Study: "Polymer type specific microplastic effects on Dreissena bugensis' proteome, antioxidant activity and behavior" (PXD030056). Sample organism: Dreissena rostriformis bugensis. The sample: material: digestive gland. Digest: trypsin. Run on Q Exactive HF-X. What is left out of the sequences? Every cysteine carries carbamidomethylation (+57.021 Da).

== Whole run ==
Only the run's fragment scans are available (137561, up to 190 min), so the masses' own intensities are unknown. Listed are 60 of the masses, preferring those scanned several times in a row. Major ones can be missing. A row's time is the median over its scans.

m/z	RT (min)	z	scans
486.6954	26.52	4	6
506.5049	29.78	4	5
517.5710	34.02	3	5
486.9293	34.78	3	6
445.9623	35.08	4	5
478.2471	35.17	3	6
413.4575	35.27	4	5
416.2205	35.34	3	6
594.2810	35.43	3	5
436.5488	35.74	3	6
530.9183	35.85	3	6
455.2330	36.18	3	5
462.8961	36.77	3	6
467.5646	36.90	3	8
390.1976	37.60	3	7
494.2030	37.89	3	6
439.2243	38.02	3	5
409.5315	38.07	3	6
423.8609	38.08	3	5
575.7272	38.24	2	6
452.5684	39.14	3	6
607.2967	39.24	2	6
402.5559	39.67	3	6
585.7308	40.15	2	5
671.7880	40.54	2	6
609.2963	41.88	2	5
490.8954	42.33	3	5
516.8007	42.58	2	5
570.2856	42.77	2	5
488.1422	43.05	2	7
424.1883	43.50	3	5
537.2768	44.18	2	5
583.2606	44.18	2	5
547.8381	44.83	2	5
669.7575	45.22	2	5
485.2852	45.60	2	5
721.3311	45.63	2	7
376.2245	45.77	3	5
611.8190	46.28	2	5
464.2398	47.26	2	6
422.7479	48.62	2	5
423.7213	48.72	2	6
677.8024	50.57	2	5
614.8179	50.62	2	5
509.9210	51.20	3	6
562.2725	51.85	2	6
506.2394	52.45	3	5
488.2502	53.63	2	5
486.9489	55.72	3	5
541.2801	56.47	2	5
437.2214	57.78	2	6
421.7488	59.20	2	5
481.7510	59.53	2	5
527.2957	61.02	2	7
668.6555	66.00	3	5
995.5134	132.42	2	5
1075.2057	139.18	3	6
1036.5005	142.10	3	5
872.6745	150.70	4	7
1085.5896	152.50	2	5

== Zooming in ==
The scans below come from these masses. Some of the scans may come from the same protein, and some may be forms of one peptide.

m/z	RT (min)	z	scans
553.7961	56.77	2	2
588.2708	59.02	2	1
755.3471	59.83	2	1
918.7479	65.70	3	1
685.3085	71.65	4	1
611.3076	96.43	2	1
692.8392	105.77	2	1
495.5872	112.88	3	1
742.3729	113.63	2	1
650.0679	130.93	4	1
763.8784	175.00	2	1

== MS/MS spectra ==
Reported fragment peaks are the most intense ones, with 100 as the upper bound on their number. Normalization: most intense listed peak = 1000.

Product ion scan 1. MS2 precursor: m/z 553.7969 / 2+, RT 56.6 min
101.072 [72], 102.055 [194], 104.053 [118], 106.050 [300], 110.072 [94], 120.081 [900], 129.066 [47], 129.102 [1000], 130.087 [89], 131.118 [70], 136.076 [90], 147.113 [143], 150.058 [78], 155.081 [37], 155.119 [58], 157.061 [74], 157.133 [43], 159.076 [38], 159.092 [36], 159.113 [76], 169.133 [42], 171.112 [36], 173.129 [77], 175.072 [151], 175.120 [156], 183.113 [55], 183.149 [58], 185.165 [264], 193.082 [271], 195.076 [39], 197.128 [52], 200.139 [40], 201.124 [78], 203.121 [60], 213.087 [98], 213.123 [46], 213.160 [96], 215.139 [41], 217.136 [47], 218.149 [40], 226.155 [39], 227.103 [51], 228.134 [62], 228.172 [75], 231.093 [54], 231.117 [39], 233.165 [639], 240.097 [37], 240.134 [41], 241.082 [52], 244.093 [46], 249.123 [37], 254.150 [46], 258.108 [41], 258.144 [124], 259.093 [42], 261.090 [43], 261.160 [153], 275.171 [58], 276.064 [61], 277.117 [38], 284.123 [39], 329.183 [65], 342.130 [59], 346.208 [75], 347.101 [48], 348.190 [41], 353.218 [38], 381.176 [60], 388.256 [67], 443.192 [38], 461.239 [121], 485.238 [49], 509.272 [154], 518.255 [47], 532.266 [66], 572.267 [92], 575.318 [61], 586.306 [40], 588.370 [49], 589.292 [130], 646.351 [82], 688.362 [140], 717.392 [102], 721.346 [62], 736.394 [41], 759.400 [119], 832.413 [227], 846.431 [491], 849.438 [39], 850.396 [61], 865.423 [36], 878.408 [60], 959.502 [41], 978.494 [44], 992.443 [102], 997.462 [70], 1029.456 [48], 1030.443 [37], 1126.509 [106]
Peptide candidates: {"FLSAVQDQAK": "high"}
Assignments: 101.072: immonium Q, 120.081: immonium F, 129.102: y1-H2O+, 130.087: y1-NH3+, 147.113: y1+, 200.139: y2-H2O+, 201.124: y2-NH3+, 218.149: y2+, 233.165: a2+, 240.134: SAV-H2O internal, 258.144: SAV internal, 261.160: b2+, 329.183: y3-NH3+, 346.208: y3+, 348.190: b3+, 461.239: y4+, 572.267: y5-NH3+, 589.292: y5+, 646.351: b6+, 688.362: y6+, 759.400: y7+, 846.431: y8+

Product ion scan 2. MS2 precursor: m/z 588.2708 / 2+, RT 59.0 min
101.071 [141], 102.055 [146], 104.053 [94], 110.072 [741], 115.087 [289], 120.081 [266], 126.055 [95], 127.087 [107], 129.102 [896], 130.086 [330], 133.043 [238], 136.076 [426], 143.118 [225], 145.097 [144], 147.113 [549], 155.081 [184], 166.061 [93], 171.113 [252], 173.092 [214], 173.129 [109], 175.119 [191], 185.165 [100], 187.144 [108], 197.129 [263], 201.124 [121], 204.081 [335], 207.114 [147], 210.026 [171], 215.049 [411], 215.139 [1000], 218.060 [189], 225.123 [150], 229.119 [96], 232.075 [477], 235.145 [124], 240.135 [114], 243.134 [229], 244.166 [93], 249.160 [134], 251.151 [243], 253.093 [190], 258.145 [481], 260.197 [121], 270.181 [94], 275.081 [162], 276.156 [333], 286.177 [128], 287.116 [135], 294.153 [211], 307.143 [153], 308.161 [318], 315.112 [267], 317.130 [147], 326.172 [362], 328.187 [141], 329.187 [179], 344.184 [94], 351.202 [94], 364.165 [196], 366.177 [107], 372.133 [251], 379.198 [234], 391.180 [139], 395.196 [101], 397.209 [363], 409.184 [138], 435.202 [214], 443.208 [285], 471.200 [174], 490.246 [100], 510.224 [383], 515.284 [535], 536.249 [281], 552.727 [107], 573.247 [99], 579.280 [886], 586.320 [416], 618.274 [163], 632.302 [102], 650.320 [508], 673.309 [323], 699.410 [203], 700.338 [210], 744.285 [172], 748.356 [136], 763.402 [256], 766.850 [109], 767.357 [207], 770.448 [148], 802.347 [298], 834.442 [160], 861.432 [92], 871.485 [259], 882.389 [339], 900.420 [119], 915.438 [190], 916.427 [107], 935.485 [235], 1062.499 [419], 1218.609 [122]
Peptide candidates: {"(+43.01)-LHDYNVDEK": "fairly high"}
Assignments: 102.055: immonium E, 110.072: immonium H, 129.102: a1+, 130.086: y1-NH3+, 136.076: immonium Y, 147.113: y1+, 258.145: y2-H2O+, 276.156: y2+, 294.153: b2+, 391.180: y3+, 409.184: b3+, 490.246: y4+, 510.224: y8++, 767.357: y6+, 882.389: y7+

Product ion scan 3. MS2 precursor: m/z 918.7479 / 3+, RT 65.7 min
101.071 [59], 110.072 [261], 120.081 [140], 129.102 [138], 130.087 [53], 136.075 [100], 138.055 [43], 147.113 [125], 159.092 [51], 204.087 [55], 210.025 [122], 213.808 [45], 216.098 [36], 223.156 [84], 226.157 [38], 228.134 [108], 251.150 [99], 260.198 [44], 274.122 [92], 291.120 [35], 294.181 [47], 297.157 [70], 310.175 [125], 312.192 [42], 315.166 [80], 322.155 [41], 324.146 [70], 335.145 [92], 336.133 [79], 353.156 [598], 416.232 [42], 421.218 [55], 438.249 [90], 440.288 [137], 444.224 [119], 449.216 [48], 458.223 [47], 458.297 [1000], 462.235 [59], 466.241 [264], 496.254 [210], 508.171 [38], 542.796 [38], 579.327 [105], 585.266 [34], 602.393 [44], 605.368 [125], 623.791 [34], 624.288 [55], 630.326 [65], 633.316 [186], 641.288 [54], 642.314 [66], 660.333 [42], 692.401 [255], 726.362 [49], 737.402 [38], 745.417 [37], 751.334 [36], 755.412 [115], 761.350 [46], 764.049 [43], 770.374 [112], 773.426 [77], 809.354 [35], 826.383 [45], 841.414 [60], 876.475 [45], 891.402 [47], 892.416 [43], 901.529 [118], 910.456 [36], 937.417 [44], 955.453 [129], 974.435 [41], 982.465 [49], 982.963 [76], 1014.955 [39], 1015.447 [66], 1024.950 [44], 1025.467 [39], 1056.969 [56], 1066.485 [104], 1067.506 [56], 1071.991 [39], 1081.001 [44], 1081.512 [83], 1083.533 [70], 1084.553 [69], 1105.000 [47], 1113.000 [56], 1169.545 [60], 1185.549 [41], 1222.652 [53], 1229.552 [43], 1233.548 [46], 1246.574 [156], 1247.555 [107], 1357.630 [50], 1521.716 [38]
Peptide candidates: {"TNHIIM(+15.99)TM(+15.99)GSDFQYQNAHHWYK": "high"}
Assignments: 101.071: immonium Q, 110.072: immonium H, 120.081: immonium F, 129.102: y1-H2O+, 130.087: y1-NH3+, 136.075: immonium Y, 147.113: y1+, 159.092: immonium W, 216.098: b2+, 310.175: y2+, 335.145: b3-H2O+, 336.133: b3-NH3+, 353.156: b3+, 438.249: a4+, 449.216: b4-NH3+, 466.241: b4+, 496.254: y3+, 579.327: b5+, 623.791: y9++, 633.316: y4+, 726.362: b6+, 761.350: y11++, 770.374: y5+, 841.414: y6+, 955.453: y7+, 974.435: b8+, 1066.485: y8-NH3+, 1229.552: y9-NH3+, 1246.574: y9+, 1521.716: y11+

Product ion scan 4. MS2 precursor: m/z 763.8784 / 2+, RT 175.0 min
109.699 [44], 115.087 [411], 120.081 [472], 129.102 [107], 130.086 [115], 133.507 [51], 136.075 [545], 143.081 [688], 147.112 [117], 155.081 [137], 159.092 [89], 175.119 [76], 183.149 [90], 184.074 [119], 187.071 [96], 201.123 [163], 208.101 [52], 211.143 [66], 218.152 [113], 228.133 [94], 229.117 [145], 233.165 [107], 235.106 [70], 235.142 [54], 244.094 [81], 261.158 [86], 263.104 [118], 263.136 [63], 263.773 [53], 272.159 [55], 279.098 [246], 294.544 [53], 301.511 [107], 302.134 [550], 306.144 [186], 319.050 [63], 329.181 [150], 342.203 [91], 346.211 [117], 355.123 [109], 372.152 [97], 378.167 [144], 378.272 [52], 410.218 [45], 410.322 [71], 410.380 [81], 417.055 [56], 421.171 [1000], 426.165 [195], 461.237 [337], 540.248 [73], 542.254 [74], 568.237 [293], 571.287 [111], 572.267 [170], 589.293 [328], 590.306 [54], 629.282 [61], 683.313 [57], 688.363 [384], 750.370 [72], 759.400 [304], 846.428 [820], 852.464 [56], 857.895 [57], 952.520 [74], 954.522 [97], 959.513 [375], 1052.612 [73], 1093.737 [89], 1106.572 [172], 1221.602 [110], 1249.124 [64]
Relative to scan 1, this peptide measures about 420.16 Da heavier. The peaks in common include scan 1's y1+, y2+, y3+, y4+, y5+, y6+, y7+ and y8+.
Peptide candidates: {"(+43.01)-VYDFLSAVQDQAK": "fairly high"}
Assignments: 115.087: a1+, 120.081: immonium F, 129.102: y1-H2O+, 130.086: y1-NH3+, 136.075: immonium Y, 143.081: b1+, 147.112: y1+, 201.123: y2-NH3+, 218.152: y2+, 228.133: VQ internal, 233.165: FL-CO internal, 235.106: DF-CO internal, 244.094: QD internal, 261.158: FL internal, 263.104: DF internal, 272.159: LSA internal, 279.098: YD internal, 306.144: b2+, 329.181: y3-NH3+, 346.211: y3+, 372.152: QDQ internal, 421.171: b3+, 426.165: YDF internal, 461.237: y4+, 540.248: a4+, 568.237: b4+, 571.287: y5-H2O+, 572.267: y5-NH3+, 589.293: y5+, 688.363: y6+, 759.400: y7+, 846.428: y8+, 959.513: y9+, 1106.572: y10+, 1221.602: y11+

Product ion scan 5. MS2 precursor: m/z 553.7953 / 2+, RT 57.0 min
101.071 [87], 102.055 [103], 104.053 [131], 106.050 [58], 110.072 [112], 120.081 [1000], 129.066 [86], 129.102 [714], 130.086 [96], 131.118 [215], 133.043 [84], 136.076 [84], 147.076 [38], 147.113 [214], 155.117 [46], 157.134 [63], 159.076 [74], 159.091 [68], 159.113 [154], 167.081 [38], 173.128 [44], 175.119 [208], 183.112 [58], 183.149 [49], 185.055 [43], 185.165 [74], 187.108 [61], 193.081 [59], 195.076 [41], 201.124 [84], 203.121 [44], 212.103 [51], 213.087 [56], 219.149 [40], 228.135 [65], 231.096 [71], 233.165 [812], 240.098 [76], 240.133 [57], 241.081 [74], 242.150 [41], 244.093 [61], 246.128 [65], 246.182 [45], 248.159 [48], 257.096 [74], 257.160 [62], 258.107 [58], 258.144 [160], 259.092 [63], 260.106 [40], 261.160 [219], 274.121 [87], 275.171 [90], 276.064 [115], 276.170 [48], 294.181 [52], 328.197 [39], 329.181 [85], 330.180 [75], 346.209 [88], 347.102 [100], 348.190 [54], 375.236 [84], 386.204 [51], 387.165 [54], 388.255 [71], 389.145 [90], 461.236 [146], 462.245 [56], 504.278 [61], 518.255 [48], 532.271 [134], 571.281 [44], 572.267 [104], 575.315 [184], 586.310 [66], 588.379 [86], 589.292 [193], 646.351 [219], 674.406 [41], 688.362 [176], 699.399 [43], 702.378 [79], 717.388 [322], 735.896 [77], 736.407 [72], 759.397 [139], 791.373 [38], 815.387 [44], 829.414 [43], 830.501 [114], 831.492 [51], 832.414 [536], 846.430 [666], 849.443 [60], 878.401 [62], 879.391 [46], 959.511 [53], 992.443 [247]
Same precursor as scan 1 and at about the same time. The peaks in common include that scan's b6+, y1+, y3+, y4+, y5+, y6+, y7+ and y8+.
Peptide candidates: {"FLSAVQDQAK": "fairly high"}
Assignments: 101.071: immonium Q, 120.081: immonium F, 129.102: y1-H2O+, 130.086: y1-NH3+, 147.113: y1+, 201.124: y2-NH3+, 233.165: a2+, 240.133: SAV-H2O internal, 258.144: SAV internal, 261.160: b2+, 328.197: y3-H2O+, 329.181: y3-NH3+, 330.180: b3-H2O+, 346.209: y3+, 348.190: b3+, 386.204: SAVQ internal, 461.236: y4+, 571.281: y5-H2O+, 572.267: y5-NH3+, 589.292: y5+, 646.351: b6+, 688.362: y6+, 759.397: y7+, 829.414: y8-NH3+, 846.430: y8+, 959.511: y9+

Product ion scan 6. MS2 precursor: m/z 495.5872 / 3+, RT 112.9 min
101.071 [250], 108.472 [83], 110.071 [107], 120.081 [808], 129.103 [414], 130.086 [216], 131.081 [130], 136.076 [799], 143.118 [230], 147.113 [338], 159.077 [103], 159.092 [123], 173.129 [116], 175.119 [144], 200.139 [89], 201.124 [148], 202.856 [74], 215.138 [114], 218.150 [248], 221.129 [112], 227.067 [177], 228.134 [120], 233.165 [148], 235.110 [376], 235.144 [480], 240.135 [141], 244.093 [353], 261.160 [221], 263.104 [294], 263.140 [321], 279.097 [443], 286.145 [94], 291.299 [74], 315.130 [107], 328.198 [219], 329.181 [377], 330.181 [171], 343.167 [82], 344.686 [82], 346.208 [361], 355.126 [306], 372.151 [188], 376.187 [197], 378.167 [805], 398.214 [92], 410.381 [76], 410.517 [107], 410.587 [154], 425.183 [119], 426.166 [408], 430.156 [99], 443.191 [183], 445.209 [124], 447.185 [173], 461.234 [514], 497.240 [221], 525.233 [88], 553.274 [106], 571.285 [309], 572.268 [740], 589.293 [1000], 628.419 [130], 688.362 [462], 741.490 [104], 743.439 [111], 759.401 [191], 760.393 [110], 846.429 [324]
Peptide candidates: {"VYDFLSAVQDQAK via the M+1 peak": "high"}
Assignments: 101.071: immonium Q, 120.081: immonium F, 129.103: y1-H2O+, 130.086: y1-NH3+, 131.081: SA-CO internal, 136.076: immonium Y, 147.113: y1+, 159.077: SA internal, 200.139: y2-H2O+, 201.124: y2-NH3+, 218.150: y2+, 228.134: VQ internal, 233.165: FL-CO internal, 235.110: DF-CO internal, 235.144: a2+, 244.093: QD internal, 261.160: FL internal, 263.104: DF internal, 263.140: b2+, 279.097: YD internal, 286.145: y5-H2O++, 315.130: DQA internal, 328.198: y3-H2O+, 329.181: y3-NH3+, 344.686: y6++, 346.208: y3+, 372.151: QDQ internal, 376.187: DFL internal, 378.167: b3+, 426.166: YDF internal, 443.191: QDQA internal, 461.234: y4+, 497.240: a4+, 525.233: b4+, 571.285: y5-H2O+, 572.268: y5-NH3+, 589.293: y5+, 688.362: y6+, 759.401: y7+, 846.429: y8+

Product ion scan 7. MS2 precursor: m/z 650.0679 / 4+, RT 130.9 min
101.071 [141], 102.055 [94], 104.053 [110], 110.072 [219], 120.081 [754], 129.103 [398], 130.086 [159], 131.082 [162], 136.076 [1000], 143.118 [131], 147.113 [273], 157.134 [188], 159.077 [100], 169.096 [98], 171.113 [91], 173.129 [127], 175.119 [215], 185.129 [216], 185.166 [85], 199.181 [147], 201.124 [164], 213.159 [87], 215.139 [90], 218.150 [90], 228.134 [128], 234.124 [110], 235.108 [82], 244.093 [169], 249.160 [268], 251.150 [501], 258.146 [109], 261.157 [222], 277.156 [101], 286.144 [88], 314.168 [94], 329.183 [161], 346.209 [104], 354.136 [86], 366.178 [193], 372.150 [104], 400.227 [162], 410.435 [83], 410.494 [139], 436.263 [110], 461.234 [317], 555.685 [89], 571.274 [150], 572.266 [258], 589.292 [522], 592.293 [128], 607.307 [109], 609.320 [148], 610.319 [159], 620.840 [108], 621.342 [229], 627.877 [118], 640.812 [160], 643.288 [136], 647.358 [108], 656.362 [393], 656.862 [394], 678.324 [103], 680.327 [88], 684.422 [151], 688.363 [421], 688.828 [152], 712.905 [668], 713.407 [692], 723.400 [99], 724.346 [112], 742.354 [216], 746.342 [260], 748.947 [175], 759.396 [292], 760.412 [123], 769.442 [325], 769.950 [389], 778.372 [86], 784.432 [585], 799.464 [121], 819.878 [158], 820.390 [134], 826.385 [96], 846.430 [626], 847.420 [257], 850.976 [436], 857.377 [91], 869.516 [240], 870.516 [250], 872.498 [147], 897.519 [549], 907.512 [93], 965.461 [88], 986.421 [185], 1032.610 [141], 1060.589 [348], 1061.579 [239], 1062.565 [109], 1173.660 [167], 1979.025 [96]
Compared with scan 1, the neutral mass is about 1490.66 Da heavier. Shared peaks include scan 1's y1+, y2+, y3+, y4+, y5+, y6+, y7+ and y8+.
Peptide candidates: {"LHDYNVDEKVYDFLSAVQDQAK": "high"}
Assignments: 101.071: immonium Q, 102.055: immonium E, 110.072: immonium H, 120.081: immonium F, 129.103: y1-H2O+, 130.086: y1-NH3+, 136.076: immonium Y, 147.113: y1+, 201.124: y2-NH3+, 218.150: y2+, 251.150: b2+, 258.146: SAV internal, 286.144: y5-H2O++, 329.183: y3-NH3+, 346.209: y3+, 366.178: b3+, 372.150: QDQ internal, 461.234: y4+, 572.266: y5-NH3+, 589.292: y5+, 643.288: b5+, 688.363: y6+, 688.828: b11++, 724.346: b6-H2O+, 742.354: b6+, 746.342: b12++, 759.396: y7+, 819.878: b13++, 846.430: y8+, 857.377: b7+, 986.421: b8+

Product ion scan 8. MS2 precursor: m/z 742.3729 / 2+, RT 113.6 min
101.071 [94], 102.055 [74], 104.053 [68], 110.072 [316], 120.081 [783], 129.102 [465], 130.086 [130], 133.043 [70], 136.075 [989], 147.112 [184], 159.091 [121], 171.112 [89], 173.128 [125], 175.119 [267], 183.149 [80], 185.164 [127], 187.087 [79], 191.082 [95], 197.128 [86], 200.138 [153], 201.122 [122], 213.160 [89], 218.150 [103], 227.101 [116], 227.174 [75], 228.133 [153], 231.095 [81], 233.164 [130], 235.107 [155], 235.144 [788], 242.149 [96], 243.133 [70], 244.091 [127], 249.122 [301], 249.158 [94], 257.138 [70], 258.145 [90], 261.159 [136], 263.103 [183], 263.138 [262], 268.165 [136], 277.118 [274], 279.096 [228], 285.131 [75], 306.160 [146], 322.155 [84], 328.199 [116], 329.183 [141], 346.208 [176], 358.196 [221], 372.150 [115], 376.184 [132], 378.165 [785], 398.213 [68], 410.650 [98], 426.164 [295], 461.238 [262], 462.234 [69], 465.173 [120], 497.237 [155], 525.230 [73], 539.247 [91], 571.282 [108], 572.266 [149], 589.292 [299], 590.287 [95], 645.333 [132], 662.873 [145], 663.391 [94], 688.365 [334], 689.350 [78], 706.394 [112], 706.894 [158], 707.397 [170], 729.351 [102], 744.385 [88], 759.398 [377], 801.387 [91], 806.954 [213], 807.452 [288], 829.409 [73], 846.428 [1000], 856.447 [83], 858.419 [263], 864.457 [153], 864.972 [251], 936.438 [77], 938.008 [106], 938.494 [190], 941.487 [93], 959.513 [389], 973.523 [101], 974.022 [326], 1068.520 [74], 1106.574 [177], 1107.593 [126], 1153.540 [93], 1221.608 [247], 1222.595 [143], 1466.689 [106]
Compared with scan 4, the neutral mass is about 43.01 Da lighter. The peaks in common include that scan's y4+, y5+, y6+, y7+, y8+, y9+, y10+ and y11+. Shifted by that mass: that scan's b2+ to 263.138, b3+ to 378.165, b4+ to 525.230.
Peptide candidates: {"VYDFLSAVQDQAK": "high"}
Assignments: 101.071: immonium Q, 120.081: immonium F, 129.102: y1-H2O+, 130.086: y1-NH3+, 136.075: immonium Y, 147.112: y1+, 171.112: AV internal, 200.138: y2-H2O+, 201.122: y2-NH3+, 218.150: y2+, 228.133: VQ internal, 233.164: FL-CO internal, 235.107: DF-CO internal, 235.144: a2+, 244.091: QD internal, 258.145: SAV internal, 261.159: FL internal, 263.103: DF internal, 263.138: b2+, 279.096: YD internal, 328.199: y3-H2O+, 329.183: y3-NH3+, 346.208: y3+, 372.150: QDQ internal, 376.184: DFL internal, 378.165: b3+, 426.164: YDF internal, 461.238: y4+, 497.237: a4+, 525.230: b4+, 539.247: YDFL internal, 571.282: y5-H2O+, 572.266: y5-NH3+, 589.292: y5+, 688.365: y6+, 759.398: y7+, 829.409: y8-NH3+, 846.428: y8+, 959.513: y9+, 1106.574: y10+, 1221.608: y11+

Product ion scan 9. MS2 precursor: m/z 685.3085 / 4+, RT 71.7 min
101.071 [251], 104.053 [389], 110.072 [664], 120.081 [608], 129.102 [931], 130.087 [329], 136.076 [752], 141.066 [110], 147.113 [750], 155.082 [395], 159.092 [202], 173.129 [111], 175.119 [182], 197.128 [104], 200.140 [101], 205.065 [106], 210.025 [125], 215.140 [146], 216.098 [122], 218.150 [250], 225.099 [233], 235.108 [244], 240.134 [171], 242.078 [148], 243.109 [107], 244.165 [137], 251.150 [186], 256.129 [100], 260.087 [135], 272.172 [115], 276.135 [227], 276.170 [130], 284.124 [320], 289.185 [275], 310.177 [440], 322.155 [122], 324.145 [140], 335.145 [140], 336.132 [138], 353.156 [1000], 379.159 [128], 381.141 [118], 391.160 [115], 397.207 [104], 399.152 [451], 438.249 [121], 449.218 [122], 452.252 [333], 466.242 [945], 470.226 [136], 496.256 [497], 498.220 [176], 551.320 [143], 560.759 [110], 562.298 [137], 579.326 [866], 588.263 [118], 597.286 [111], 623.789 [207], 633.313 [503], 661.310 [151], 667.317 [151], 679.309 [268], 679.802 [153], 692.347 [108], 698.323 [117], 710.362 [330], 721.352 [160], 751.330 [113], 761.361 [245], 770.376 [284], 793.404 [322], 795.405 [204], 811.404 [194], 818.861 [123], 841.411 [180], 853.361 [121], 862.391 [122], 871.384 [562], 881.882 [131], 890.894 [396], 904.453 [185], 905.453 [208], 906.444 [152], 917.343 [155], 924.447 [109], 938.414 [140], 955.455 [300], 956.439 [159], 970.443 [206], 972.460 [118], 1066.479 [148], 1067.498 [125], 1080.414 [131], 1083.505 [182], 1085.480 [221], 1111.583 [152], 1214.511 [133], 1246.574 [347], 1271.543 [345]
Relative to scan 3, the neutral mass is about 16.02 Da lighter. The peaks in common include that scan's y3+, y4+, y5+, y6+, y7+, y9+, y9++ and y11++.
Peptide candidates: {"TNHIIMTM(+15.99)GSDFQYQNAHHWYK": "high"}
Assignments: 101.071: immonium Q, 104.053: immonium M, 110.072: immonium H, 120.081: immonium F, 129.102: y1-H2O+, 130.087: y1-NH3+, 136.076: immonium Y, 147.113: y1+, 159.092: immonium W, 205.065: M(+15.99)G internal, 216.098: b2+, 242.078: GSD-H2O internal, 243.109: QN internal, 251.150: HI internal, 260.087: GSD internal, 276.135: FQ internal, 310.177: y2+, 324.145: HW internal, 335.145: b3-H2O+, 336.132: b3-NH3+, 353.156: b3+, 391.160: DFQ internal, 397.207: b7-H2O++, 438.249: a4+, 449.218: b4-NH3+, 466.242: b4+, 496.256: y3+, 562.298: b5-NH3+, 579.326: b5+, 623.789: y9++, 633.313: y4+, 679.309: y10-NH3++, 692.347: b6-H2O+, 710.362: b6+, 761.361: y11++, 770.376: y5+, 793.404: b7-H2O+, 811.404: b7+, 818.861: y12++, 841.411: y6+, 862.391: y13++, 881.882: y14-H2O++, 890.894: y14++, 938.414: y7-NH3+, 955.455: y7+, 1066.479: y8-NH3+, 1083.505: y8+, 1085.480: b10-NH3+, 1246.574: y9+

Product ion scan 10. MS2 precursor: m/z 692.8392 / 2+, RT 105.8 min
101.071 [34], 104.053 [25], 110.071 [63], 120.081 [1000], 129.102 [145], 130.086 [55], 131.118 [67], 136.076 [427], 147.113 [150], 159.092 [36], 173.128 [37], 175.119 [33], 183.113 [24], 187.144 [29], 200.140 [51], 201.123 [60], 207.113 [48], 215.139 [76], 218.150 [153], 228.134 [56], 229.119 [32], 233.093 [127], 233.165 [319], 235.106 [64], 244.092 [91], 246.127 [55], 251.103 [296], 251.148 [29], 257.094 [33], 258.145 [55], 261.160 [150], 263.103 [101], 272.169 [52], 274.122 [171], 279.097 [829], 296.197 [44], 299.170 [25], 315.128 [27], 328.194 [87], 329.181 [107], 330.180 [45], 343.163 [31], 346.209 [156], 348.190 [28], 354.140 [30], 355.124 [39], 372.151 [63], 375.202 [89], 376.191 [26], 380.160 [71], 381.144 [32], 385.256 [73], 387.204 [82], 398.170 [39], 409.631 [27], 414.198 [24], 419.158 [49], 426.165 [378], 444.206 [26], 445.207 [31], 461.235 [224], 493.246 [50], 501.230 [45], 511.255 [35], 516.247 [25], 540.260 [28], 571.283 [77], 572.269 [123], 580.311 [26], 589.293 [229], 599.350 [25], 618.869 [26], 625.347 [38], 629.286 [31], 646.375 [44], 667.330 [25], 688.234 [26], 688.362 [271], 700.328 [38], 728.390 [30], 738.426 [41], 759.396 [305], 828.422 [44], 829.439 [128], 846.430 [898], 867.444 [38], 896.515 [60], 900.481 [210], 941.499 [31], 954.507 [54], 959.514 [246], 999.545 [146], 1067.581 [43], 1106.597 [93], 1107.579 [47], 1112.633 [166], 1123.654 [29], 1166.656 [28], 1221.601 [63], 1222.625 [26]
Compared with scan 8, the neutral mass is about 99.07 Da lighter. The peaks in common include scan 8's y3+, y4+, y5+, y6+, y7+, y8+, y9+ and y11+. Shifted by that mass: that scan's b3+ to 279.097 (b2+ here), b4+ to 426.165 (b3+ here).
Peptide candidates: {"YDFLSAVQDQAK": "high"}
Assignments: 101.071: immonium Q, 120.081: immonium F, 129.102: y1-H2O+, 130.086: y1-NH3+, 136.076: immonium Y, 147.113: y1+, 200.140: y2-H2O+, 201.123: y2-NH3+, 218.150: y2+, 228.134: VQ internal, 233.165: FL-CO internal, 235.106: DF-CO internal, 244.092: QD internal, 251.103: a2+, 258.145: SAV internal, 261.160: FL internal, 263.103: DF internal, 279.097: b2+, 299.170: AVQ internal, 315.128: DQA internal, 329.181: y3-NH3+, 330.180: FLS-H2O internal, 343.163: VQD internal, 346.209: y3+, 348.190: FLS internal, 372.151: QDQ internal, 398.170: a3+, 414.198: AVQD internal, 426.165: b3+, 444.206: y4-NH3+, 461.235: y4+, 571.283: y5-H2O+, 572.269: y5-NH3+, 589.293: y5+, 688.362: y6+, 759.396: y7+, 828.422: y8-H2O+, 846.430: y8+, 941.499: y9-H2O+, 959.514: y9+, 1221.601: y11+

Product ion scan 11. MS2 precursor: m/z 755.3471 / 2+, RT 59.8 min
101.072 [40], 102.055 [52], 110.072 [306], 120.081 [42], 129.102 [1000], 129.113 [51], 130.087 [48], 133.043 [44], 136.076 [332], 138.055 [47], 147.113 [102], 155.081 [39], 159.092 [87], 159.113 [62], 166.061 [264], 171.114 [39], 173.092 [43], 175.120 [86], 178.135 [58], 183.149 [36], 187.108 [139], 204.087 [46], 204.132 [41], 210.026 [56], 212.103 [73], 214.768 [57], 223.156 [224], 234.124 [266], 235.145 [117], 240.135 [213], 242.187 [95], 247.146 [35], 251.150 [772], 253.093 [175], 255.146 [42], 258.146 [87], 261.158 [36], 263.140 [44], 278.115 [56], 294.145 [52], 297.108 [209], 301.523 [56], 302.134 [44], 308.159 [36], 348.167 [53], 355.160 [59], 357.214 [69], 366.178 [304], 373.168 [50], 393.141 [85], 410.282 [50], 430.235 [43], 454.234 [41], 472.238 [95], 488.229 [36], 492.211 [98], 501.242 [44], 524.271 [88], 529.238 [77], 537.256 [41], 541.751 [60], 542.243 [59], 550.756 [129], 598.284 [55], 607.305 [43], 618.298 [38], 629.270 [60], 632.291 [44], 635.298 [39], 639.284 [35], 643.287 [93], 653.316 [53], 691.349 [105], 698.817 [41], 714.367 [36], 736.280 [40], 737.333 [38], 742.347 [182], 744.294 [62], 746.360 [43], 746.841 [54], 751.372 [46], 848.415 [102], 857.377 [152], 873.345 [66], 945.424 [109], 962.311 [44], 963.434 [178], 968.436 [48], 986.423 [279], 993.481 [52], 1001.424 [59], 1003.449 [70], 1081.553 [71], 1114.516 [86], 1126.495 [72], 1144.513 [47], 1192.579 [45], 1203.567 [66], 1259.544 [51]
Relative to scan 7, the neutral mass is about 1087.56 Da lighter. Shared peaks include that scan's b2+, b3+, b5+, b6+, b7+ and b8+.
Peptide candidates: {"LHDYNVDEKVYD": "high"}
Assignments: 102.055: immonium E, 110.072: immonium H, 136.076: immonium Y, 223.156: a2+, 251.150: b2+, 297.108: y2+, 348.167: b3-H2O+, 357.214: EKV internal, 366.178: b3+, 393.141: DYN internal, 472.238: VDEK internal, 492.211: DYNV internal, 501.242: a4+, 524.271: y4+, 529.238: b4+, 598.284: b10-H2O++, 607.305: b10++, 635.298: y5-H2O+, 643.287: b5+, 653.316: y5+, 742.347: b6+, 746.841: p-NH3++, 857.377: b7+, 963.434: y8-H2O+, 986.423: b8+, 1114.516: b9+, 1126.495: y9-H2O+, 1144.513: y9+, 1259.544: y10+

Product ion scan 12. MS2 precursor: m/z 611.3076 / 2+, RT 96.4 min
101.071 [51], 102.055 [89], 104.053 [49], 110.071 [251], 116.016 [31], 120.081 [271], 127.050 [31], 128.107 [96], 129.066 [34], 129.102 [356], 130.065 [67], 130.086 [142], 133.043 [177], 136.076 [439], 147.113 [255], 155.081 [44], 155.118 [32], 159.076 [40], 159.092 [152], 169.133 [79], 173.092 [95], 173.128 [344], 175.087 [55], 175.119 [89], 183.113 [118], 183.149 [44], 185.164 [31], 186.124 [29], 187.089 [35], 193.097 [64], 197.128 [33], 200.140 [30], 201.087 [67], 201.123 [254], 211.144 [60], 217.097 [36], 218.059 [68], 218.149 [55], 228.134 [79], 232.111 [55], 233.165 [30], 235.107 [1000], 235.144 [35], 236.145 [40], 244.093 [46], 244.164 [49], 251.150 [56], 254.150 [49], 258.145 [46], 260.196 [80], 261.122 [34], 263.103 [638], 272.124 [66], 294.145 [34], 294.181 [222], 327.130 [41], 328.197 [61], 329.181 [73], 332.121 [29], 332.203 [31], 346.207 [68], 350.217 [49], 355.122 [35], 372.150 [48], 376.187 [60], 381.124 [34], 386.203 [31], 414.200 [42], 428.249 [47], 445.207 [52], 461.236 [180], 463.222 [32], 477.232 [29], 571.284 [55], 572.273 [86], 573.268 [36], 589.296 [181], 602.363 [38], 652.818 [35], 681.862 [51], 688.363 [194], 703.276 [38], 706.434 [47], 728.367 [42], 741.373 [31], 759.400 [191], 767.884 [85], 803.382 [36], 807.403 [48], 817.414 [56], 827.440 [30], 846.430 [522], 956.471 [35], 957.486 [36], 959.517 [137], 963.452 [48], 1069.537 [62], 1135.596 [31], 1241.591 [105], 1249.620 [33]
Against scan 1, the neutral mass is about 115.02 Da heavier. The peaks in common include scan 1's y1+, y2+, y3+, y4+, y5+, y6+, y7+ and y8+. Moved by the same mass: that scan's b2+ to 376.187 (b3+ here), b3+ to 463.222 (b4+ here).
Peptide candidates: {"DFLSAVQDQAK": "high"}
Assignments: 101.071: immonium Q, 120.081: immonium F, 129.102: y1-H2O+, 130.086: y1-NH3+, 147.113: y1+, 159.076: SA internal, 200.140: y2-H2O+, 201.123: y2-NH3+, 218.149: y2+, 228.134: VQ internal, 235.107: a2+, 244.093: QD internal, 258.145: SAV internal, 263.103: b2+, 328.197: y3-H2O+, 329.181: y3-NH3+, 346.207: y3+, 372.150: QDQ internal, 376.187: b3+, 386.203: SAVQ internal, 414.200: AVQD internal, 445.207: b4-H2O+, 461.236: y4+, 463.222: b4+, 571.284: y5-H2O+, 572.273: y5-NH3+, 589.296: y5+, 688.363: y6+, 759.400: y7+, 846.430: y8+, 959.517: y9+

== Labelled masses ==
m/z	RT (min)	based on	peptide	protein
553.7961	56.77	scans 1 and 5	FLSAVQDQAK	alpha-mannosidase (A0A9D4M9P2)
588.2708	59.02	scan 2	(+43.01)-LHDYNVDEK	alpha-mannosidase (A0A9D4M9P2)
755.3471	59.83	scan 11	LHDYNVDEKVYD	alpha-mannosidase (A0A9D4M9P2)
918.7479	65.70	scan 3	TNHIIM(+15.99)TM(+15.99)GSDFQYQNAHHWYK	alpha-mannosidase (A0A9D4M9P2)
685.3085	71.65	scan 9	TNHIIMTM(+15.99)GSDFQYQNAHHWYK	alpha-mannosidase (A0A9D4M9P2)
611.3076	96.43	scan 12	DFLSAVQDQAK	alpha-mannosidase (A0A9D4M9P2)
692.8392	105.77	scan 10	YDFLSAVQDQAK	alpha-mannosidase (A0A9D4M9P2)
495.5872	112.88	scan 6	VYDFLSAVQDQAK via the M+1 peak	alpha-mannosidase (A0A9D4M9P2)
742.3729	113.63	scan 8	VYDFLSAVQDQAK	alpha-mannosidase (A0A9D4M9P2)
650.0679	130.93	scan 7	LHDYNVDEKVYDFLSAVQDQAK	alpha-mannosidase (A0A9D4M9P2)
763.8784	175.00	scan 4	(+43.01)-VYDFLSAVQDQAK	alpha-mannosidase (A0A9D4M9P2)

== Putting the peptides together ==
- Scans 1, 2, 3, 4, 5, 6, 7, 8, 9, 10, 11 and 12: 8 peptides of alpha-mannosidase (DPMN_035724, A0A9D4M9P2, Dreissena polymorpha). These scans cover residues 577-598 and 602-623 of its 1342 residues.